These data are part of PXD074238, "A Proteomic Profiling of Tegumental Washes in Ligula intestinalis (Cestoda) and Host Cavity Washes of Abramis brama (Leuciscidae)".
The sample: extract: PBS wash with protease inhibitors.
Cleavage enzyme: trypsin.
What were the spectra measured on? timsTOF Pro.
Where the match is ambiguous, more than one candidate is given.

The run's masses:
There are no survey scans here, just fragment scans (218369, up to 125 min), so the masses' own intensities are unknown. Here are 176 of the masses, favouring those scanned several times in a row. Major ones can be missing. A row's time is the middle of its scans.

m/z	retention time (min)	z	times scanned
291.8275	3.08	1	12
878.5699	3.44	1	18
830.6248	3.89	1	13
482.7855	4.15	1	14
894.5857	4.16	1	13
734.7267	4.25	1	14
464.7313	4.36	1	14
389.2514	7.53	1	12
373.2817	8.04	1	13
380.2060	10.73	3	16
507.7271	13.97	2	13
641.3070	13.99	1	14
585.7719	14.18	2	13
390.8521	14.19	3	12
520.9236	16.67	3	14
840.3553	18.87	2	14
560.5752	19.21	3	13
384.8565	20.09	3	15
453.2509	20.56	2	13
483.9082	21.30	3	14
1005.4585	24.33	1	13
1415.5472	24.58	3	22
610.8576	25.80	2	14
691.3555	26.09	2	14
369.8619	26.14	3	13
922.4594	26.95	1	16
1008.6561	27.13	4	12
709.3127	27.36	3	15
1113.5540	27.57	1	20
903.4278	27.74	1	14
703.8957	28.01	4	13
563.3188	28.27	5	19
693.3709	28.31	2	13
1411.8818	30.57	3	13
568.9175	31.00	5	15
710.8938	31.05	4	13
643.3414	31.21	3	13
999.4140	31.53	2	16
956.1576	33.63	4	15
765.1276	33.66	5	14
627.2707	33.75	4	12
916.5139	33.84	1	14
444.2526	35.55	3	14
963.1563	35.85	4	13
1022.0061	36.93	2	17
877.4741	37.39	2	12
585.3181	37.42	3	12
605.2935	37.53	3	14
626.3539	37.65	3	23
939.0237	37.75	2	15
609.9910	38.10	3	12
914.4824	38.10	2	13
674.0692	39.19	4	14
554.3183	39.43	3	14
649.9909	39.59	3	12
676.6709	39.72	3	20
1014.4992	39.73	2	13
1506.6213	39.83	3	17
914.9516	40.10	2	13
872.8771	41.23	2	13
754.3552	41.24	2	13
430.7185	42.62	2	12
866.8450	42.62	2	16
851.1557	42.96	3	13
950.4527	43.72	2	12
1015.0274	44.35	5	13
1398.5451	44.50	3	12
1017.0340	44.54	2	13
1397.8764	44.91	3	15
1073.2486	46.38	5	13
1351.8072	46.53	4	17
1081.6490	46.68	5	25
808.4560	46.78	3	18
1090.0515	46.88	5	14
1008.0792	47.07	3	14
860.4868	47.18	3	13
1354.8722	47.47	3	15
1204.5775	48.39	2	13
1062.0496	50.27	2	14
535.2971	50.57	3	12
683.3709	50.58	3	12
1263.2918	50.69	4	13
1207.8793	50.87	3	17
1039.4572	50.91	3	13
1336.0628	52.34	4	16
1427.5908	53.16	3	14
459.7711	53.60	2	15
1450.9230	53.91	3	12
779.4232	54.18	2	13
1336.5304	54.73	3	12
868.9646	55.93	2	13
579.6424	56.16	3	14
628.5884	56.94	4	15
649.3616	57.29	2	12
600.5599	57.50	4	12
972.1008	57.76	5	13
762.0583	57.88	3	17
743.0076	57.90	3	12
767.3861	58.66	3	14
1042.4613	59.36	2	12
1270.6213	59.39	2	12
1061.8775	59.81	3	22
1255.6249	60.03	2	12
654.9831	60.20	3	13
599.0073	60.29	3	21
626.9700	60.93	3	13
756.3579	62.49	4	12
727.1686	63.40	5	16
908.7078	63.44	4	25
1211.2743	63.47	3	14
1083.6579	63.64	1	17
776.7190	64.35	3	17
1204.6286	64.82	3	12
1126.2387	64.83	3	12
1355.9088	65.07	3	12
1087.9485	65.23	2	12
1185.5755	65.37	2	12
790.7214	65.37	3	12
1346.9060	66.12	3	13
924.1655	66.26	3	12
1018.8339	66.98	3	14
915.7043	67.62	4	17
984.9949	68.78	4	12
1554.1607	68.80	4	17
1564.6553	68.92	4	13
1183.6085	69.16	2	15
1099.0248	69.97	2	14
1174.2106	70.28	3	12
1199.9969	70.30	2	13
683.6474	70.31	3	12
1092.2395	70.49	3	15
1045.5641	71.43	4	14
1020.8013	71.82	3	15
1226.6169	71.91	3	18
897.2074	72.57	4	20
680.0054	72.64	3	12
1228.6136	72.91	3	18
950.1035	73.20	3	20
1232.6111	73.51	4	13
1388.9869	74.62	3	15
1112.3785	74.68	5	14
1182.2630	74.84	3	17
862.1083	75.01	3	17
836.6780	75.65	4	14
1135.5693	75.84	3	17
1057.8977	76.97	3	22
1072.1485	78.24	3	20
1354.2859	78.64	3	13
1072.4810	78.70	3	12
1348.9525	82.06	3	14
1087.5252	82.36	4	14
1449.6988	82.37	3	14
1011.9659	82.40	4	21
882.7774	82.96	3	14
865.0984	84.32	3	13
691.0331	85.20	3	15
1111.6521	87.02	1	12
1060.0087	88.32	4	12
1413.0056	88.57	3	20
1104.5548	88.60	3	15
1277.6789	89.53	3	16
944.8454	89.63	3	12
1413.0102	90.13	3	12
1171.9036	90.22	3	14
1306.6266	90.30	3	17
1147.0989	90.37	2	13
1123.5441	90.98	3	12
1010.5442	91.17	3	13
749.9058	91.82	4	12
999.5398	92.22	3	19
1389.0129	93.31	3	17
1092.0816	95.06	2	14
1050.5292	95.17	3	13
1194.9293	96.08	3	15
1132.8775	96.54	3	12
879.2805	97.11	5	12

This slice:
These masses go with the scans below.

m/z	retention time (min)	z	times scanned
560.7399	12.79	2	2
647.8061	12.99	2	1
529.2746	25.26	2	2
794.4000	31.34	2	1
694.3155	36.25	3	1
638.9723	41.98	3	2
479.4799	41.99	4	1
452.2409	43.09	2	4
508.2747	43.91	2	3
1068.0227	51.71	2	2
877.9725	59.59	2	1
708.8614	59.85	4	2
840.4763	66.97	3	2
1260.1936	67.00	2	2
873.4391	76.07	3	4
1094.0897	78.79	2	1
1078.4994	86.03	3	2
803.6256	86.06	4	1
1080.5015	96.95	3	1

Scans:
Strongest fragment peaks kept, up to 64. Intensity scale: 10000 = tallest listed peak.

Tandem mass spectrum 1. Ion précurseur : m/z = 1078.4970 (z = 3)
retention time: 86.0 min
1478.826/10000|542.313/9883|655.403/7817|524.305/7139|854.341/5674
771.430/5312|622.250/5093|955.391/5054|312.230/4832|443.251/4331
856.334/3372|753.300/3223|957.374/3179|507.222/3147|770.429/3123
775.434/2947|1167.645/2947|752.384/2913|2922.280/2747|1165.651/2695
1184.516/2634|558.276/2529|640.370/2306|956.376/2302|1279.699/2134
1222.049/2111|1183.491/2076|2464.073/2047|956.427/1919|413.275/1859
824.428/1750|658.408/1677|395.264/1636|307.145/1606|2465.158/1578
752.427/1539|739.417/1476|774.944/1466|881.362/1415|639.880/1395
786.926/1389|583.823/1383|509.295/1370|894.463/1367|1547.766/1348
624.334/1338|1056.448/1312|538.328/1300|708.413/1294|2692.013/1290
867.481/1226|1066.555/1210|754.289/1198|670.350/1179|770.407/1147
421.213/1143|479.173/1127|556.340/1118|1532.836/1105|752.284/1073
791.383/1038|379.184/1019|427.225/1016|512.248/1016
Likeliest peptide: VIVTEIDPINALQAAMEGYEVTTMDEAC[+57.0215]K and a sodium ion in place of a proton (+21.982 Da), position not fixed by the fragments
Reliability: probable
Marked peaks: 307.15 y2; 312.23 b3; 395.26 b4-H2O; 413.28 b4; 443.25 internal IVTE; 507.22 y4; 524.31 b5-H2O; 542.31 b5; 622.25 y5; 655.40 b6; 752.43 b7-H2O; 753.30 y6; 770.43 b7; 854.34 y7; 867.48 b8; 955.39 y8; 1165.65 b11; 1183.49 y10; 2464.07 y22; 2922.28 y26

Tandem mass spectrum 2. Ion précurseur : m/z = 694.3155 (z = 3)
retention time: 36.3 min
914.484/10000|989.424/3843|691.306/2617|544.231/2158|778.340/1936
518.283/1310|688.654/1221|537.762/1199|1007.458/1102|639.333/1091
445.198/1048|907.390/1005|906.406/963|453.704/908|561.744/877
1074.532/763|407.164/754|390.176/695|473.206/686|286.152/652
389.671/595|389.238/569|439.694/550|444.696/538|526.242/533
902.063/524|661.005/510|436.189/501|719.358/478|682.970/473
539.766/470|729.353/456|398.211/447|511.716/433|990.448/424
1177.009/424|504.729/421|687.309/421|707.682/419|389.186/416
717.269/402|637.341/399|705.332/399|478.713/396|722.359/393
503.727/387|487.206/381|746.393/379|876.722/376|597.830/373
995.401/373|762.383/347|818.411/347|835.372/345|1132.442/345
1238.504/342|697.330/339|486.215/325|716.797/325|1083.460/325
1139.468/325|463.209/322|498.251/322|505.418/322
Likeliest peptide: EREEFSQTC[+57.0215]PADIEIEK
Reliability: confident
Marked peaks: 286.15 b2; 389.24 y3; 389.67 b6 2+; 444.70 b7-H2O 2+; 453.70 b7 2+; 518.28 y4; 537.76 y9 2+; 544.23 b4; 639.33 internal PADIEI; 687.31 y12-NH3 2+; 688.65 p-NH3 3+; 691.31 b5; 716.80 b12-H2O 2+; 746.39 y6; 778.34 b6; 906.41 b7; 914.48 y8; 989.42 b8-H2O; 1007.46 b8; 1074.53 y9

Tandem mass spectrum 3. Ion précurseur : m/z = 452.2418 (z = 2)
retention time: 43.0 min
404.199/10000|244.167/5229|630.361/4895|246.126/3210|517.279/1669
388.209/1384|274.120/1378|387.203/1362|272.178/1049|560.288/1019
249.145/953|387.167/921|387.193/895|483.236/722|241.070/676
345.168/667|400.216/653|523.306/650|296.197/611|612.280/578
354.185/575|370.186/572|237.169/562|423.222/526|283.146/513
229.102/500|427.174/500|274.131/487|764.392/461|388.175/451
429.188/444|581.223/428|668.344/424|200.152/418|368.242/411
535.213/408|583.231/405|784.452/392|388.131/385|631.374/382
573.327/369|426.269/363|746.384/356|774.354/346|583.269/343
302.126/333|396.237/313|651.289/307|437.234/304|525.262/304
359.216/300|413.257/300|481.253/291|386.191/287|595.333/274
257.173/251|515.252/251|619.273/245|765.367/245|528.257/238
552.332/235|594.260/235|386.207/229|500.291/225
Likeliest peptide: SWLLC[+57.0215]PK
Reliability: probable
Marked peaks: 244.17 y2; 246.13 a2; 274.12 b2; 387.17 y3-NH3; 387.20 b3; 400.22 y6-NH3 2+; 404.20 y3; 413.26 internal WLL; 500.29 b4; 517.28 y4; 630.36 y5

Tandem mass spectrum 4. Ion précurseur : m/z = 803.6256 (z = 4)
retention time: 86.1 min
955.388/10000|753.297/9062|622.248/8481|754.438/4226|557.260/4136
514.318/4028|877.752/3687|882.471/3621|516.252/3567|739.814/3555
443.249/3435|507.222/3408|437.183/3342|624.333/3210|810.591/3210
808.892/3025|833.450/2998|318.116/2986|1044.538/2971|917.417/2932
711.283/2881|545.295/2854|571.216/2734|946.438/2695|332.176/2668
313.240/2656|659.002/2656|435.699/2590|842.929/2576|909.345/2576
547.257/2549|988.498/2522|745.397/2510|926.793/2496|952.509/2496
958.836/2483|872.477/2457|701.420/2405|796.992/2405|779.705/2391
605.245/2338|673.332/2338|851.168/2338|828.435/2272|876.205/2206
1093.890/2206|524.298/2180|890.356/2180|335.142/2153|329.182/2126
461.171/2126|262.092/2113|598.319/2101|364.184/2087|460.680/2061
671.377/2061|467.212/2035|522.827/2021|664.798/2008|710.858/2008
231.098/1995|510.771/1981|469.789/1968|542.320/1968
Compared with scan 1, this peptide measures about 22.00 Da lighter. Recurring here: that scan's b5, y4, y5, y6 and y8.
Likeliest peptide: VIVTEIDPINALQAAMEGYEVTTMDEAC[+57.0215]K
Reliability: possible
Marked peaks: 507.22 y4; 524.30 b5-H2O; 542.32 b5; 622.25 y5; 753.30 y6; 955.39 y8

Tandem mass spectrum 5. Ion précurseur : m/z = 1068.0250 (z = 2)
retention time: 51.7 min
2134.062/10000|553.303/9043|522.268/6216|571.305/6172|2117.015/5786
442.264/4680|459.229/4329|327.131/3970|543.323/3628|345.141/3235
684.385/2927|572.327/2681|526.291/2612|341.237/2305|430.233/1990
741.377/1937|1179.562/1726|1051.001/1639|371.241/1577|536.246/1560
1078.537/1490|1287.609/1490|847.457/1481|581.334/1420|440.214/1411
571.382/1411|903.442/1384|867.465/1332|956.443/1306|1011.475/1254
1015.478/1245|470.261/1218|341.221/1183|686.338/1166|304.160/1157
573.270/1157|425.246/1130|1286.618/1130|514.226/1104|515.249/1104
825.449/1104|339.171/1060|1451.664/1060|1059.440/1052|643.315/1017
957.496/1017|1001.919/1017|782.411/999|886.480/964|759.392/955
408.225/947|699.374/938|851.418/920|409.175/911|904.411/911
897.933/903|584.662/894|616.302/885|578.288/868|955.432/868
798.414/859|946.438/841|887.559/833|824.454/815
Likeliest peptide: IINTEINSATDNPMVFAER
Reliability: confident
Marked peaks: 304.16 y2; 327.13 internal DNP; 341.22 b3; 345.14 internal NTE; 425.25 b4-NH3; 442.26 b4; 522.27 y4; 553.30 b5-H2O; 571.31 b5; 684.39 b6; 867.47 b8-H2O; 897.93 y16 2+; 946.44 y8-NH3; 1011.48 y18 2+; 1179.56 y10; 1286.62 b12; 1451.66 y13

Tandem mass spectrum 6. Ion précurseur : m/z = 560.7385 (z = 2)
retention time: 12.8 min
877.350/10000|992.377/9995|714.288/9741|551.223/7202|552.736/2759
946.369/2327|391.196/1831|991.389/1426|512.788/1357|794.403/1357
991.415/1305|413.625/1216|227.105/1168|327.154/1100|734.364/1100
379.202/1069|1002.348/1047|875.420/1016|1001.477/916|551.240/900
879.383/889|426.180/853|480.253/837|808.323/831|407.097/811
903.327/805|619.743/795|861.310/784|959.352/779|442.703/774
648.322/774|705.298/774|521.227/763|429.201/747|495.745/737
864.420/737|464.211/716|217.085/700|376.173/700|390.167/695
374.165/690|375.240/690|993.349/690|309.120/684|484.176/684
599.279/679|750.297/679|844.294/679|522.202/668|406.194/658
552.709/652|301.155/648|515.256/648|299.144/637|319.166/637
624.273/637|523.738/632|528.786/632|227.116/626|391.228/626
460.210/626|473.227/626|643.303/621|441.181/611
Likeliest peptide: no peptide assigned

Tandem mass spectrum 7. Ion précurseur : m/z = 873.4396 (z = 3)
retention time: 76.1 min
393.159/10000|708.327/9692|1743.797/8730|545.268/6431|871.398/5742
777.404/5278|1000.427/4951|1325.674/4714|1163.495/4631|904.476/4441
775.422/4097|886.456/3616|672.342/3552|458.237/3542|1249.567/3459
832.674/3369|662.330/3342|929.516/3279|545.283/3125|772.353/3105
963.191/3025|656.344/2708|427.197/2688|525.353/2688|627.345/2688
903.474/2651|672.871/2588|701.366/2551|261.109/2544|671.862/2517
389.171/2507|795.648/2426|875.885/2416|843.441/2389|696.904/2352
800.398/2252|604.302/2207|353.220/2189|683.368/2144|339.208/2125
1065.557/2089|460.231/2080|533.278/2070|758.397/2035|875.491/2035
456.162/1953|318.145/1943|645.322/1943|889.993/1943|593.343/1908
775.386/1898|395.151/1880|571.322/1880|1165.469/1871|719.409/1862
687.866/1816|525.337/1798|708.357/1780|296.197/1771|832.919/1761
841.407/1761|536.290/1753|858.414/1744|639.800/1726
Likeliest peptide: TFNVALLQPASVTIYEYYSPDAR
Reliability: probable
Marked peaks: 427.20 y7-H2O 2+; 458.24 y4; 533.28 b5; 545.27 y5; 708.33 y6; 871.40 y7; 1000.43 y8; 1163.50 y9

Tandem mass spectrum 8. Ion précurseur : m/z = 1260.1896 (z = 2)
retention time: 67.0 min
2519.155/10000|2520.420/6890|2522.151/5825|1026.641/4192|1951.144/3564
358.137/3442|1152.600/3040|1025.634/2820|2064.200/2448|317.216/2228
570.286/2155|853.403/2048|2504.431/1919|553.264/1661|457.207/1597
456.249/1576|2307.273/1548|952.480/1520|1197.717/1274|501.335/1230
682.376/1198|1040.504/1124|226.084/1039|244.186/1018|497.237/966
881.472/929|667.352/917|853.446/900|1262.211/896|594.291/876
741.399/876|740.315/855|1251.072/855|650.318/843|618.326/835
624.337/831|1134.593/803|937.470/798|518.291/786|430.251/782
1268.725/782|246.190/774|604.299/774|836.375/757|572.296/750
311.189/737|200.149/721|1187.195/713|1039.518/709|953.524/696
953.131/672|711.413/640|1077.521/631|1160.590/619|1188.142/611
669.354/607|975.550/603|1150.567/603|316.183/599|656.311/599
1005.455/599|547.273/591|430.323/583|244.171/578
Likeliest peptide: IVNENPGEVSLVATAPLTNVALAVK
Reliability: probable
Marked peaks: 317.22 y3; 358.14 internal NEN; 456.25 b4; 457.21 internal VNEN; 501.34 y5; 553.26 b5-NH3; 570.29 b5; 650.32 b6-NH3; 667.35 b6; 836.38 b8-NH3; 853.40 b8; 952.48 b9; 975.55 y20 2+; 1025.63 y10; 1039.52 b10; 1134.59 b11-H2O; 1152.60 b11; 1197.72 y12; 2064.20 y21; 2307.27 y23

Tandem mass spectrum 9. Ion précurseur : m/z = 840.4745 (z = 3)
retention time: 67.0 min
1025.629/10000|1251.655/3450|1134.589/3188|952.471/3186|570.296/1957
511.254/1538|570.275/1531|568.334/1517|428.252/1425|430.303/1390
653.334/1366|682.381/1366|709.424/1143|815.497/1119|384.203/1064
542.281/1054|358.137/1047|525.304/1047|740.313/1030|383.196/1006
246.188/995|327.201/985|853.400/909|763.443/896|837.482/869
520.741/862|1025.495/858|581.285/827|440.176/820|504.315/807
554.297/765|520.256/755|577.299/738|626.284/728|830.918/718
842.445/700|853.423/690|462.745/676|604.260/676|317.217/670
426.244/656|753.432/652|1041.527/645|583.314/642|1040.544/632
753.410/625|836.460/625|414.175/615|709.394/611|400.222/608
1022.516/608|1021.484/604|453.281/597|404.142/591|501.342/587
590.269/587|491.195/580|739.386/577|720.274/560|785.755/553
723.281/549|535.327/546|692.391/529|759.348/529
The same neutral mass as scan 8, at another charge and at about the same time. Recurring here: scan 8's b5, b8, b9, y3, y5 and y10.
Likeliest peptide: IVNENPGEVSLVATAPLTNVALAVK
Reliability: probable
Marked peaks: 317.22 y3; 327.20 b3; 358.14 internal NEN; 428.25 internal LTNV; 430.30 y4; 501.34 y5; 504.32 y10-H2O 2+; 525.30 internal PLTNV; 570.30 b5; 815.50 y8; 853.40 b8; 952.47 b9; 1021.48 b10-H2O; 1025.63 y10; 1134.59 b11-H2O; 1251.66 b12

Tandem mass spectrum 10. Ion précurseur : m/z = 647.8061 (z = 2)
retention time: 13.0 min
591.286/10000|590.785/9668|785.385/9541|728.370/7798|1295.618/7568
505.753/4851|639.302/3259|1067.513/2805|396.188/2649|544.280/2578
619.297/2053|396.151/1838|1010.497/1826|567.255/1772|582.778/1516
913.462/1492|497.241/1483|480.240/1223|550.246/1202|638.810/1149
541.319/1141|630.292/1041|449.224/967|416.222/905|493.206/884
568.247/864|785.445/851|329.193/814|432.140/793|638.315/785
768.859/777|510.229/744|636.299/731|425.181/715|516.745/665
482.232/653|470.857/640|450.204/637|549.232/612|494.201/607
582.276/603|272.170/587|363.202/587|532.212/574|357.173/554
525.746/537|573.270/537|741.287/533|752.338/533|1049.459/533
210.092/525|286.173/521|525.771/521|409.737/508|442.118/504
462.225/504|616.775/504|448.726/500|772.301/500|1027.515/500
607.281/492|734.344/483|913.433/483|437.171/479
Likeliest peptide: GGP[+15.9949]GPQGPSGASGPR
Reliability: probable
Marked peaks: 272.17 y2; 329.19 y3; 396.19 internal P[+15.9949]GPQ; 416.22 y4; 482.23 a6; 493.21 b6-NH3; 497.24 y11-NH3 2+; 505.75 y11 2+; 510.23 b6; 525.75 y12-NH3 2+; 544.28 y6; 549.23 b7-H2O; 567.26 b7; 582.28 y13-NH3 2+; 590.79 y13 2+; 591.29 y13 2+ 13C; 619.30 y14 2+; 638.81 p-H2O 2+; 639.30 p-NH3 2+; 728.37 y8; 785.39 y9; 1010.50 y11; 1067.51 y12

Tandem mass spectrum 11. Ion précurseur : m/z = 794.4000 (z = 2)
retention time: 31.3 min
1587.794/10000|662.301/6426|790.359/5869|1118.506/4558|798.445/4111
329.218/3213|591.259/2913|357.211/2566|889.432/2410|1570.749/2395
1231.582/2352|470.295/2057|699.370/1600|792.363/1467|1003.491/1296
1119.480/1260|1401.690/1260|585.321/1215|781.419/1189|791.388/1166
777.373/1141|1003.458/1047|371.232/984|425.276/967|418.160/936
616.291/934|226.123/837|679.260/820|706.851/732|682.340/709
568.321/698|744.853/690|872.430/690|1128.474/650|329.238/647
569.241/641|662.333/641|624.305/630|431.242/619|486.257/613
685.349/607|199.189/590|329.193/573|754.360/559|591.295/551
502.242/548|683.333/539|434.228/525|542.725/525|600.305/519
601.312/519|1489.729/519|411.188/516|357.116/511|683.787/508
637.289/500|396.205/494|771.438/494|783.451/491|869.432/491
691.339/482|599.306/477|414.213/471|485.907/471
Likeliest peptide: VSGIIDNVQAC[+57.0215]QQR
Reliability: confident
Marked peaks: 226.12 b3-H2O; 329.22 a4; 357.21 b4; 414.21 y3-NH3; 431.24 y3; 470.30 b5; 502.24 y8 2+; 585.32 b6; 591.26 y4; 616.29 y10 2+; 662.30 y5; 682.34 b7-NH3; 699.37 b7; 744.85 y13 2+; 781.42 b8-NH3; 790.36 y6; 798.45 b8; 889.43 y7; 1003.46 y8; 1118.51 y9; 1231.58 y10; 1401.69 y12; 1587.79 p

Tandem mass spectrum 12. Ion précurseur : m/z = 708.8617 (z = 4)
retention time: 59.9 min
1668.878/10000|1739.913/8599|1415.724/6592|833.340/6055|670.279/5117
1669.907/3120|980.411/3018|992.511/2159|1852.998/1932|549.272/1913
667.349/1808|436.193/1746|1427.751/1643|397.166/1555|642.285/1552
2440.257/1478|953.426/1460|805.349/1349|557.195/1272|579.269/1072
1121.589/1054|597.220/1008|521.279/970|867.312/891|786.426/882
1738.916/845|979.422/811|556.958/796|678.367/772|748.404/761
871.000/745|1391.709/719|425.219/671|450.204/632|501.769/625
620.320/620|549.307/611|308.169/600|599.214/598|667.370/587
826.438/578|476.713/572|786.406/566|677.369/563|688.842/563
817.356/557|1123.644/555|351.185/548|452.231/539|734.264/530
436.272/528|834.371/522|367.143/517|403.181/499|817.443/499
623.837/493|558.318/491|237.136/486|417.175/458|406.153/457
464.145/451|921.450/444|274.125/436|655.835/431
Likeliest peptide: VHC[+57.0215]C[+57.0215]LYFIAPSGHGLKPLDIEFMK
Reliability: confident
Marked peaks: 237.14 b2; 308.17 internal HGL; 397.17 b3; 417.18 b6 2+; 425.22 y3; 436.19 internal PSGHG; 556.96 y15 3+; 557.20 b4; 597.22 internal C[+57.0215]C[+57.0215]LY; 642.29 a5; 667.35 y5; 670.28 b5; 805.35 a6; 833.34 b6; 980.41 b7; 992.51 y8; 1668.88 y15; 1739.91 y16; 1853.00 y17

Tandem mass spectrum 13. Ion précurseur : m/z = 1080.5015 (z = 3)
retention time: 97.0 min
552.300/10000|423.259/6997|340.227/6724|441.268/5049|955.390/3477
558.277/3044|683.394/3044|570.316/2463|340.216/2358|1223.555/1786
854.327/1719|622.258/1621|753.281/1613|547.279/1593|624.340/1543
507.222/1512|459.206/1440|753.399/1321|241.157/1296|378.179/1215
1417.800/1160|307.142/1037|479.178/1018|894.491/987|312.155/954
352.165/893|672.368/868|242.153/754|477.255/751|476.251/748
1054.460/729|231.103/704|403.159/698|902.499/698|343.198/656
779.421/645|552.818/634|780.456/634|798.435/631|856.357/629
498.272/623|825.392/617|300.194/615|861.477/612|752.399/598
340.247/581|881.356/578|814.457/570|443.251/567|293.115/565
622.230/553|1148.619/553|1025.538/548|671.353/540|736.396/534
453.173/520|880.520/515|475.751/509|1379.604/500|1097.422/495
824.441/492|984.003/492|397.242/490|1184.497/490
Compared with scan 1, the neutral mass is about 6.01 Da heavier. Recurring here: that scan's y2, y4, y5, y7 and y8.
Likeliest peptide: [+27.9949]-VIVTEIDPINALQAAMEGYEVTTMDEAC[+57.0215]K
Reliability: probable
Marked peaks: 241.16 b2; 293.12 internal YE; 307.14 y2; 340.23 b3; 378.18 y3; 423.26 b4-H2O; 441.27 b4; 443.25 internal IVTE; 459.21 internal TEID; 479.18 internal EGYE; 507.22 y4; 552.30 b5-H2O; 570.32 b5; 622.26 y5; 683.39 b6; 753.28 y6; 798.44 b7; 854.33 y7; 955.39 y8; 1054.46 y9

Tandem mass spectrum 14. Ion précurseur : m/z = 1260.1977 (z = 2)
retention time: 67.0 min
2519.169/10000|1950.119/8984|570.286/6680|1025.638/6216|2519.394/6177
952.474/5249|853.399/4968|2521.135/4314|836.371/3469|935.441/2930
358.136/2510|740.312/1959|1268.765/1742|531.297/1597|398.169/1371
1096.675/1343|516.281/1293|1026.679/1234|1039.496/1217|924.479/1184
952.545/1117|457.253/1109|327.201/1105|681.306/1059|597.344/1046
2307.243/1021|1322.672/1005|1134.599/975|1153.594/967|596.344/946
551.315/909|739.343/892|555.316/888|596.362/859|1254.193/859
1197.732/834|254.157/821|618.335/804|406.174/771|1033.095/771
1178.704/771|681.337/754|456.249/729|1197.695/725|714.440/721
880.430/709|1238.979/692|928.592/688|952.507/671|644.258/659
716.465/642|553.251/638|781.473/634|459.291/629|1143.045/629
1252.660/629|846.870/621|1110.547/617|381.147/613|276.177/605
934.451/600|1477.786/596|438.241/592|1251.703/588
Same precursor as scan 8 and at about the same time. Recurring here: scan 8's b4, b5, b8, b9, b10, y10, y12 and y23.
Likeliest peptide: IVNENPGEVSLVATAPLTNVALAVK
Reliability: confident
Marked peaks: 327.20 b3; 358.14 internal NEN; 438.24 b4-H2O; 456.25 b4; 553.25 b5-NH3; 570.29 b5; 714.44 y7; 836.37 b8-NH3; 853.40 b8; 924.48 a9; 928.59 y9; 934.45 b9-H2O; 935.44 b9-NH3; 952.47 b9; 1025.64 y10; 1039.50 b10; 1096.68 y11; 1134.60 b11-H2O; 1197.73 y12; 1251.70 p-NH3 2+; 1268.77 y13; 1322.67 b13; 1950.12 y20; 2307.24 y23; 2519.39 p

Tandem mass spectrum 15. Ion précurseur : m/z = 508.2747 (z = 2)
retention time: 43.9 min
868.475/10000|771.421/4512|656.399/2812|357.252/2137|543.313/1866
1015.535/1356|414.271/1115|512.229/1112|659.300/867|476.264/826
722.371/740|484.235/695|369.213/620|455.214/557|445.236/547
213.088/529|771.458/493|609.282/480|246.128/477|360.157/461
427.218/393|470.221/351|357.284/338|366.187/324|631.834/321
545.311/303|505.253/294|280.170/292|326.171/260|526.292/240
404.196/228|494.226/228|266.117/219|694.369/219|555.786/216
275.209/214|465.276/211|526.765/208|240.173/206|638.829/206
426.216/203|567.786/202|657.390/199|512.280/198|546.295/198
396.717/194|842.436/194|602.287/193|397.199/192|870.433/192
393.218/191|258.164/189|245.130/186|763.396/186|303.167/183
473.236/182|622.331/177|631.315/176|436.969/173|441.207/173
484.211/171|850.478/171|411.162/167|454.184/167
Likeliest peptide: FPDIEGPIK
Reliability: confident
Marked peaks: 213.09 internal PD; 245.13 b2; 326.17 internal PDI; 357.25 y3; 360.16 b3; 414.27 y4; 455.21 internal PDIE; 473.24 b4; 526.29 y5-NH3; 543.31 y5; 602.29 b5; 656.40 y6; 659.30 b6; 771.42 y7; 850.48 y8-H2O; 868.48 y8

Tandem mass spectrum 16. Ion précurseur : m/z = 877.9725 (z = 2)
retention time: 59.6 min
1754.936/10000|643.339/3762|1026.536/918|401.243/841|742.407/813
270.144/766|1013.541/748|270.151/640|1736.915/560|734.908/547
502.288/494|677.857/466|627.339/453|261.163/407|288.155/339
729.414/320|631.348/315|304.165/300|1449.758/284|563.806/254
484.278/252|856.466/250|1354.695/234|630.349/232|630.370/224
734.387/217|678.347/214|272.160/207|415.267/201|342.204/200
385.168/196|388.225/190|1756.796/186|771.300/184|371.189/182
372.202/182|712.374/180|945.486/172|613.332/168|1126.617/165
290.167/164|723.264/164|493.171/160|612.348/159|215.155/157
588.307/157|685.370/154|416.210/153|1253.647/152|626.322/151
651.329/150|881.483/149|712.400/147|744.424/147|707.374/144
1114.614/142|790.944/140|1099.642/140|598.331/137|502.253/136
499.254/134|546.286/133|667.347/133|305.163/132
Likeliest peptide: SSIITQVFHVPLEER
Reliability: confident
Marked peaks: 270.14 b3-H2O; 288.16 b3; 304.17 y2; 401.24 b4; 484.28 b5-H2O; 502.29 b5; 546.29 y4; 626.32 y5-NH3; 627.34 y10 2+; 630.35 b6; 643.34 y5; 677.86 y11 2+; 712.40 b7-NH3; 729.41 b7; 734.39 y12 2+; 742.41 y6; 790.94 y13 2+; 1013.54 b9; 1026.54 y8; 1253.65 y10; 1354.70 y11; 1449.76 y12-H2O; 1754.94 p

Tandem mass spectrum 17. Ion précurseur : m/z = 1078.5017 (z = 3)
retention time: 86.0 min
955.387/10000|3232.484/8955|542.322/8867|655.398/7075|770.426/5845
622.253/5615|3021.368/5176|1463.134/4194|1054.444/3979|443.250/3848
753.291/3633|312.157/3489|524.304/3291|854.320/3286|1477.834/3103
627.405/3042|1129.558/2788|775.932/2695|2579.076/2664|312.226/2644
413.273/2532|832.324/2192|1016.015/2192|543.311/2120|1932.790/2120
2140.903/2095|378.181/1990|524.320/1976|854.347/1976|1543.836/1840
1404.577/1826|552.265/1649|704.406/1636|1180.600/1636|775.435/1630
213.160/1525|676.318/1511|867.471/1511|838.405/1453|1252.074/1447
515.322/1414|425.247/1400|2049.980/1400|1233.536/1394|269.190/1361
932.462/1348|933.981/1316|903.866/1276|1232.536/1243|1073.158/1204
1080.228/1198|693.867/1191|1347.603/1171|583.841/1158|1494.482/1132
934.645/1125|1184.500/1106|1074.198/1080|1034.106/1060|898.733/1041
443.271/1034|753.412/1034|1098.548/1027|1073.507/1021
Same precursor as scan 1 and at about the same time. The peaks in common include that scan's b5, b6, b7, b8, y5, y6, y7 and y8.
Likeliest peptide: VIVTEIDPINALQAAMEGYEVTTMDEAC[+57.0215]K and a sodium ion in place of a proton (+21.982 Da), position not fixed by the fragments
Reliability: probable
Marked peaks: 213.16 b2; 312.23 b3; 378.18 y3; 413.27 b4; 443.25 internal IVTE; 524.30 b5-H2O; 542.32 b5; 622.25 y5; 627.41 a6; 655.40 b6; 753.29 y6; 770.43 b7; 854.35 y7; 867.47 b8; 955.39 y8; 1054.44 y9; 1232.54 y22 2+; 1477.83 b14; 2579.08 y23; 3021.37 y27

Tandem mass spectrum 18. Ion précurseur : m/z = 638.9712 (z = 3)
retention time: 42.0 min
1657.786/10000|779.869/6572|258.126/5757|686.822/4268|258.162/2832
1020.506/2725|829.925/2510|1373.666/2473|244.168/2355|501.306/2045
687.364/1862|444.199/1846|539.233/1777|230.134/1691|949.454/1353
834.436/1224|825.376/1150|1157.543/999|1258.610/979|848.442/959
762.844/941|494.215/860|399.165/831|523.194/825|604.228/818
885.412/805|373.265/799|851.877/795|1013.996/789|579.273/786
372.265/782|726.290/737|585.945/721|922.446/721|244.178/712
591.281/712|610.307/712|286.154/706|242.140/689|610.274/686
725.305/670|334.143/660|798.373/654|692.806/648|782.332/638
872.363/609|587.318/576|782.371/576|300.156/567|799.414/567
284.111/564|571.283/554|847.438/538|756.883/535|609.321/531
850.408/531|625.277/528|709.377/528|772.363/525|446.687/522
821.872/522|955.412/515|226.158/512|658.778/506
Likeliest peptide: AWVWNTHADFADEKPK
Reliability: confident
Marked peaks: 244.17 y2; 258.13 b2; 258.16 internal WV-CO; 286.15 internal WV; 300.16 y5-NH3 2+; 372.27 y3; 501.31 y4; 539.23 internal WNTH; 579.27 y10 2+; 686.82 y12 2+; 687.36 y6; 779.87 y13 2+; 834.44 y7; 922.45 y15 2+; 949.45 y8; 1020.51 y9; 1157.54 y10; 1258.61 y11; 1657.79 y14

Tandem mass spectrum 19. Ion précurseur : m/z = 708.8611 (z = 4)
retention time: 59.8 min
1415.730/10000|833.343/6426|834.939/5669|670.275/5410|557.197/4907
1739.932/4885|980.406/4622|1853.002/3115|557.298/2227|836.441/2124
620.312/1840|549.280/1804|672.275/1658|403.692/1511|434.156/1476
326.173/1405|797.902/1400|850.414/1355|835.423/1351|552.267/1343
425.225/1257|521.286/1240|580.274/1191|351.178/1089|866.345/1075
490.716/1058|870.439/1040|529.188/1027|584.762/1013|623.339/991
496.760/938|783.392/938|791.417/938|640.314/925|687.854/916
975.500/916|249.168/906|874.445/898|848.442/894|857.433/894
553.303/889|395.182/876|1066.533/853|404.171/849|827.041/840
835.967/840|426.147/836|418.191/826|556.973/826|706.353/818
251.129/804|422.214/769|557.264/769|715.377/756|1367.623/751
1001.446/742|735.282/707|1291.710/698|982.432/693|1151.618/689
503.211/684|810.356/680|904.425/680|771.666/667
Same precursor as scan 12 and at about the same time. Recurring here: that scan's b4, b5, b6, b7, y3, y16 and y17.
Likeliest peptide: VHC[+57.0215]C[+57.0215]LYFIAPSGHGLKPLDIEFMK
Reliability: probable
Marked peaks: 326.17 internal PLD; 425.23 y3; 434.16 internal C[+57.0215]C[+57.0215]L; 490.72 b7 2+; 496.76 y8 2+; 549.28 internal PSGHGL; 556.97 y15 3+; 557.20 b4; 670.28 b5; 833.34 b6; 834.94 y15 2+; 975.50 y8-NH3; 980.41 b7; 1739.93 y16; 1853.00 y17

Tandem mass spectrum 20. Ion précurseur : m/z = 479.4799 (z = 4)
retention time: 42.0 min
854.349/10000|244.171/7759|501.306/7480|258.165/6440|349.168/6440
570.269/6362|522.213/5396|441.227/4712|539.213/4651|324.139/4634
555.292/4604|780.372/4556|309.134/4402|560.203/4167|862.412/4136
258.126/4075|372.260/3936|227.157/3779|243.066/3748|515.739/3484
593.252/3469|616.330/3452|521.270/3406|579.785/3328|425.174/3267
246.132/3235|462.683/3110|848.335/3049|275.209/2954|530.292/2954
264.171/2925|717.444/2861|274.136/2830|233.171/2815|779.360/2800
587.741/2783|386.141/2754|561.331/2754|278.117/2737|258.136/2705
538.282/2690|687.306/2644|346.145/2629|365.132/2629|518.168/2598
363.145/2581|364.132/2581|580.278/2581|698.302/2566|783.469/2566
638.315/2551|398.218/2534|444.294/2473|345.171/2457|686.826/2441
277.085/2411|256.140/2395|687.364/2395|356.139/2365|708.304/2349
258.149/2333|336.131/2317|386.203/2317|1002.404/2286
Same neutral mass as scan 18, in a different charge state and at about the same time. Shared peaks include that scan's b2, y3, y4, y6 and y12 2+.
Likeliest peptide: AWVWNTHADFADEKPK
Reliability: probable
Marked peaks: 258.13 b2; 372.26 y3; 501.31 y4; 570.27 y10-H2O 2+; 616.33 y5; 686.83 y12 2+; 687.36 y6

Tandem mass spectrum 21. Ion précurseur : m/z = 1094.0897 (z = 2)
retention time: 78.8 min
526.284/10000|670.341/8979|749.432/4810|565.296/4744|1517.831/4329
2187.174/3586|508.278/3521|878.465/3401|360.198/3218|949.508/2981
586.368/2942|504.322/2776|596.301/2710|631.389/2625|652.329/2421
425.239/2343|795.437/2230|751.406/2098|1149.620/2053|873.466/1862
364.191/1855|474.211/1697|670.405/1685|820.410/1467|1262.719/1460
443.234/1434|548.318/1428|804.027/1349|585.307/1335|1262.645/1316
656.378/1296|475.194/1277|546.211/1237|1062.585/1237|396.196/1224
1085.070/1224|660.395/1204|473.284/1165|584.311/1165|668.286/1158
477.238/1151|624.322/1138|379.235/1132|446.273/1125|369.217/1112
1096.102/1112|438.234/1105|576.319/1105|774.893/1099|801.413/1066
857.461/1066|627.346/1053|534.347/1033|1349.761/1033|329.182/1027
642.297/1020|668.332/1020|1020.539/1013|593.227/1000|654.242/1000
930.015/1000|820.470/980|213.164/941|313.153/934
Likeliest peptide: [-17.0265]-QVTITGSPASISLAEYLINAR
Reliability: confident
Marked peaks: 313.15 internal GSPA; 360.20 y3; 425.24 b4; 473.28 y4; 508.28 b5-H2O; 526.28 b5; 565.30 b6-H2O; 586.37 y5; 652.33 b7-H2O; 670.34 b7; 749.43 y6; 820.41 b9-H2O; 873.47 y17-NH3 2+; 878.47 y7; 930.02 y18-NH3 2+; 949.51 y8; 1020.54 b11-H2O; 1062.59 y9; 1085.07 p-H2O 2+; 1149.62 y10; 1262.72 y11; 1349.76 y12; 1517.83 y14; 2187.17 p

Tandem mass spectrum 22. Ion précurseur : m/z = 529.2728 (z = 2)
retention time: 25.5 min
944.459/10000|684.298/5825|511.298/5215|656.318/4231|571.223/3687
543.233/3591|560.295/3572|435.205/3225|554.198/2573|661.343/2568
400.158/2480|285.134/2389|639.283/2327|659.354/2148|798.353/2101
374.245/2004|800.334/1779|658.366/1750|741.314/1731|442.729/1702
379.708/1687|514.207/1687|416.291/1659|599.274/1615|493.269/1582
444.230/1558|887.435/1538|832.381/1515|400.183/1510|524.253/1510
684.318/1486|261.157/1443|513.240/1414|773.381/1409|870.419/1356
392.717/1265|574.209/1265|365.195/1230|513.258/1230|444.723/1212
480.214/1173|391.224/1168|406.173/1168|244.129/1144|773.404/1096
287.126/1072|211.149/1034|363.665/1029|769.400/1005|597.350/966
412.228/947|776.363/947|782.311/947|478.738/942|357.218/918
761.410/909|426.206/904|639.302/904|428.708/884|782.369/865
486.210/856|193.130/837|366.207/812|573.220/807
Likeliest peptide: LGNDFHINK
Reliability: confident
Marked peaks: 244.13 y2-NH3; 261.16 y2; 357.22 y3-NH3; 365.20 internal HIN; 374.25 y3; 400.18 b4; 444.23 y7 2+; 511.30 y4; 514.21 internal NDFH; 656.32 a6; 658.37 y5; 684.32 b6; 773.40 y6; 870.42 y7-NH3; 887.44 y7; 944.46 y8

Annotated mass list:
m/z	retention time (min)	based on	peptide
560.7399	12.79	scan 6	unknown
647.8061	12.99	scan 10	GGP[+15.9949]GPQGPSGASGPR
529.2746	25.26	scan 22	LGNDFHINK
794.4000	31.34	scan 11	VSGIIDNVQAC[+57.0215]QQR
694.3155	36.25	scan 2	EREEFSQTC[+57.0215]PADIEIEK
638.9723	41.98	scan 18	AWVWNTHADFADEKPK
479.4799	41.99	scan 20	AWVWNTHADFADEKPK
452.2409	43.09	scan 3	SWLLC[+57.0215]PK
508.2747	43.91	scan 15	FPDIEGPIK
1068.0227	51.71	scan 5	IINTEINSATDNPMVFAER
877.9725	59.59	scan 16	SSIITQVFHVPLEER
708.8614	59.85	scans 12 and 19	VHC[+57.0215]C[+57.0215]LYFIAPSGHGLKPLDIEFMK
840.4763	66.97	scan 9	IVNENPGEVSLVATAPLTNVALAVK
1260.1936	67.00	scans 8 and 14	IVNENPGEVSLVATAPLTNVALAVK
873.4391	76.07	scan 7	TFNVALLQPASVTIYEYYSPDAR
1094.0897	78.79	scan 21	[-17.0265]-QVTITGSPASISLAEYLINAR
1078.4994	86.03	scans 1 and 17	VIVTEIDPINALQAAMEGYEVTTMDEAC[+57.0215]K + a sodium ion in place of a proton (+21.982 Da) (site open)
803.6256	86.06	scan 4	VIVTEIDPINALQAAMEGYEVTTMDEAC[+57.0215]K (uncertain)
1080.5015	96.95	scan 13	[+27.9949]-VIVTEIDPINALQAAMEGYEVTTMDEAC[+57.0215]K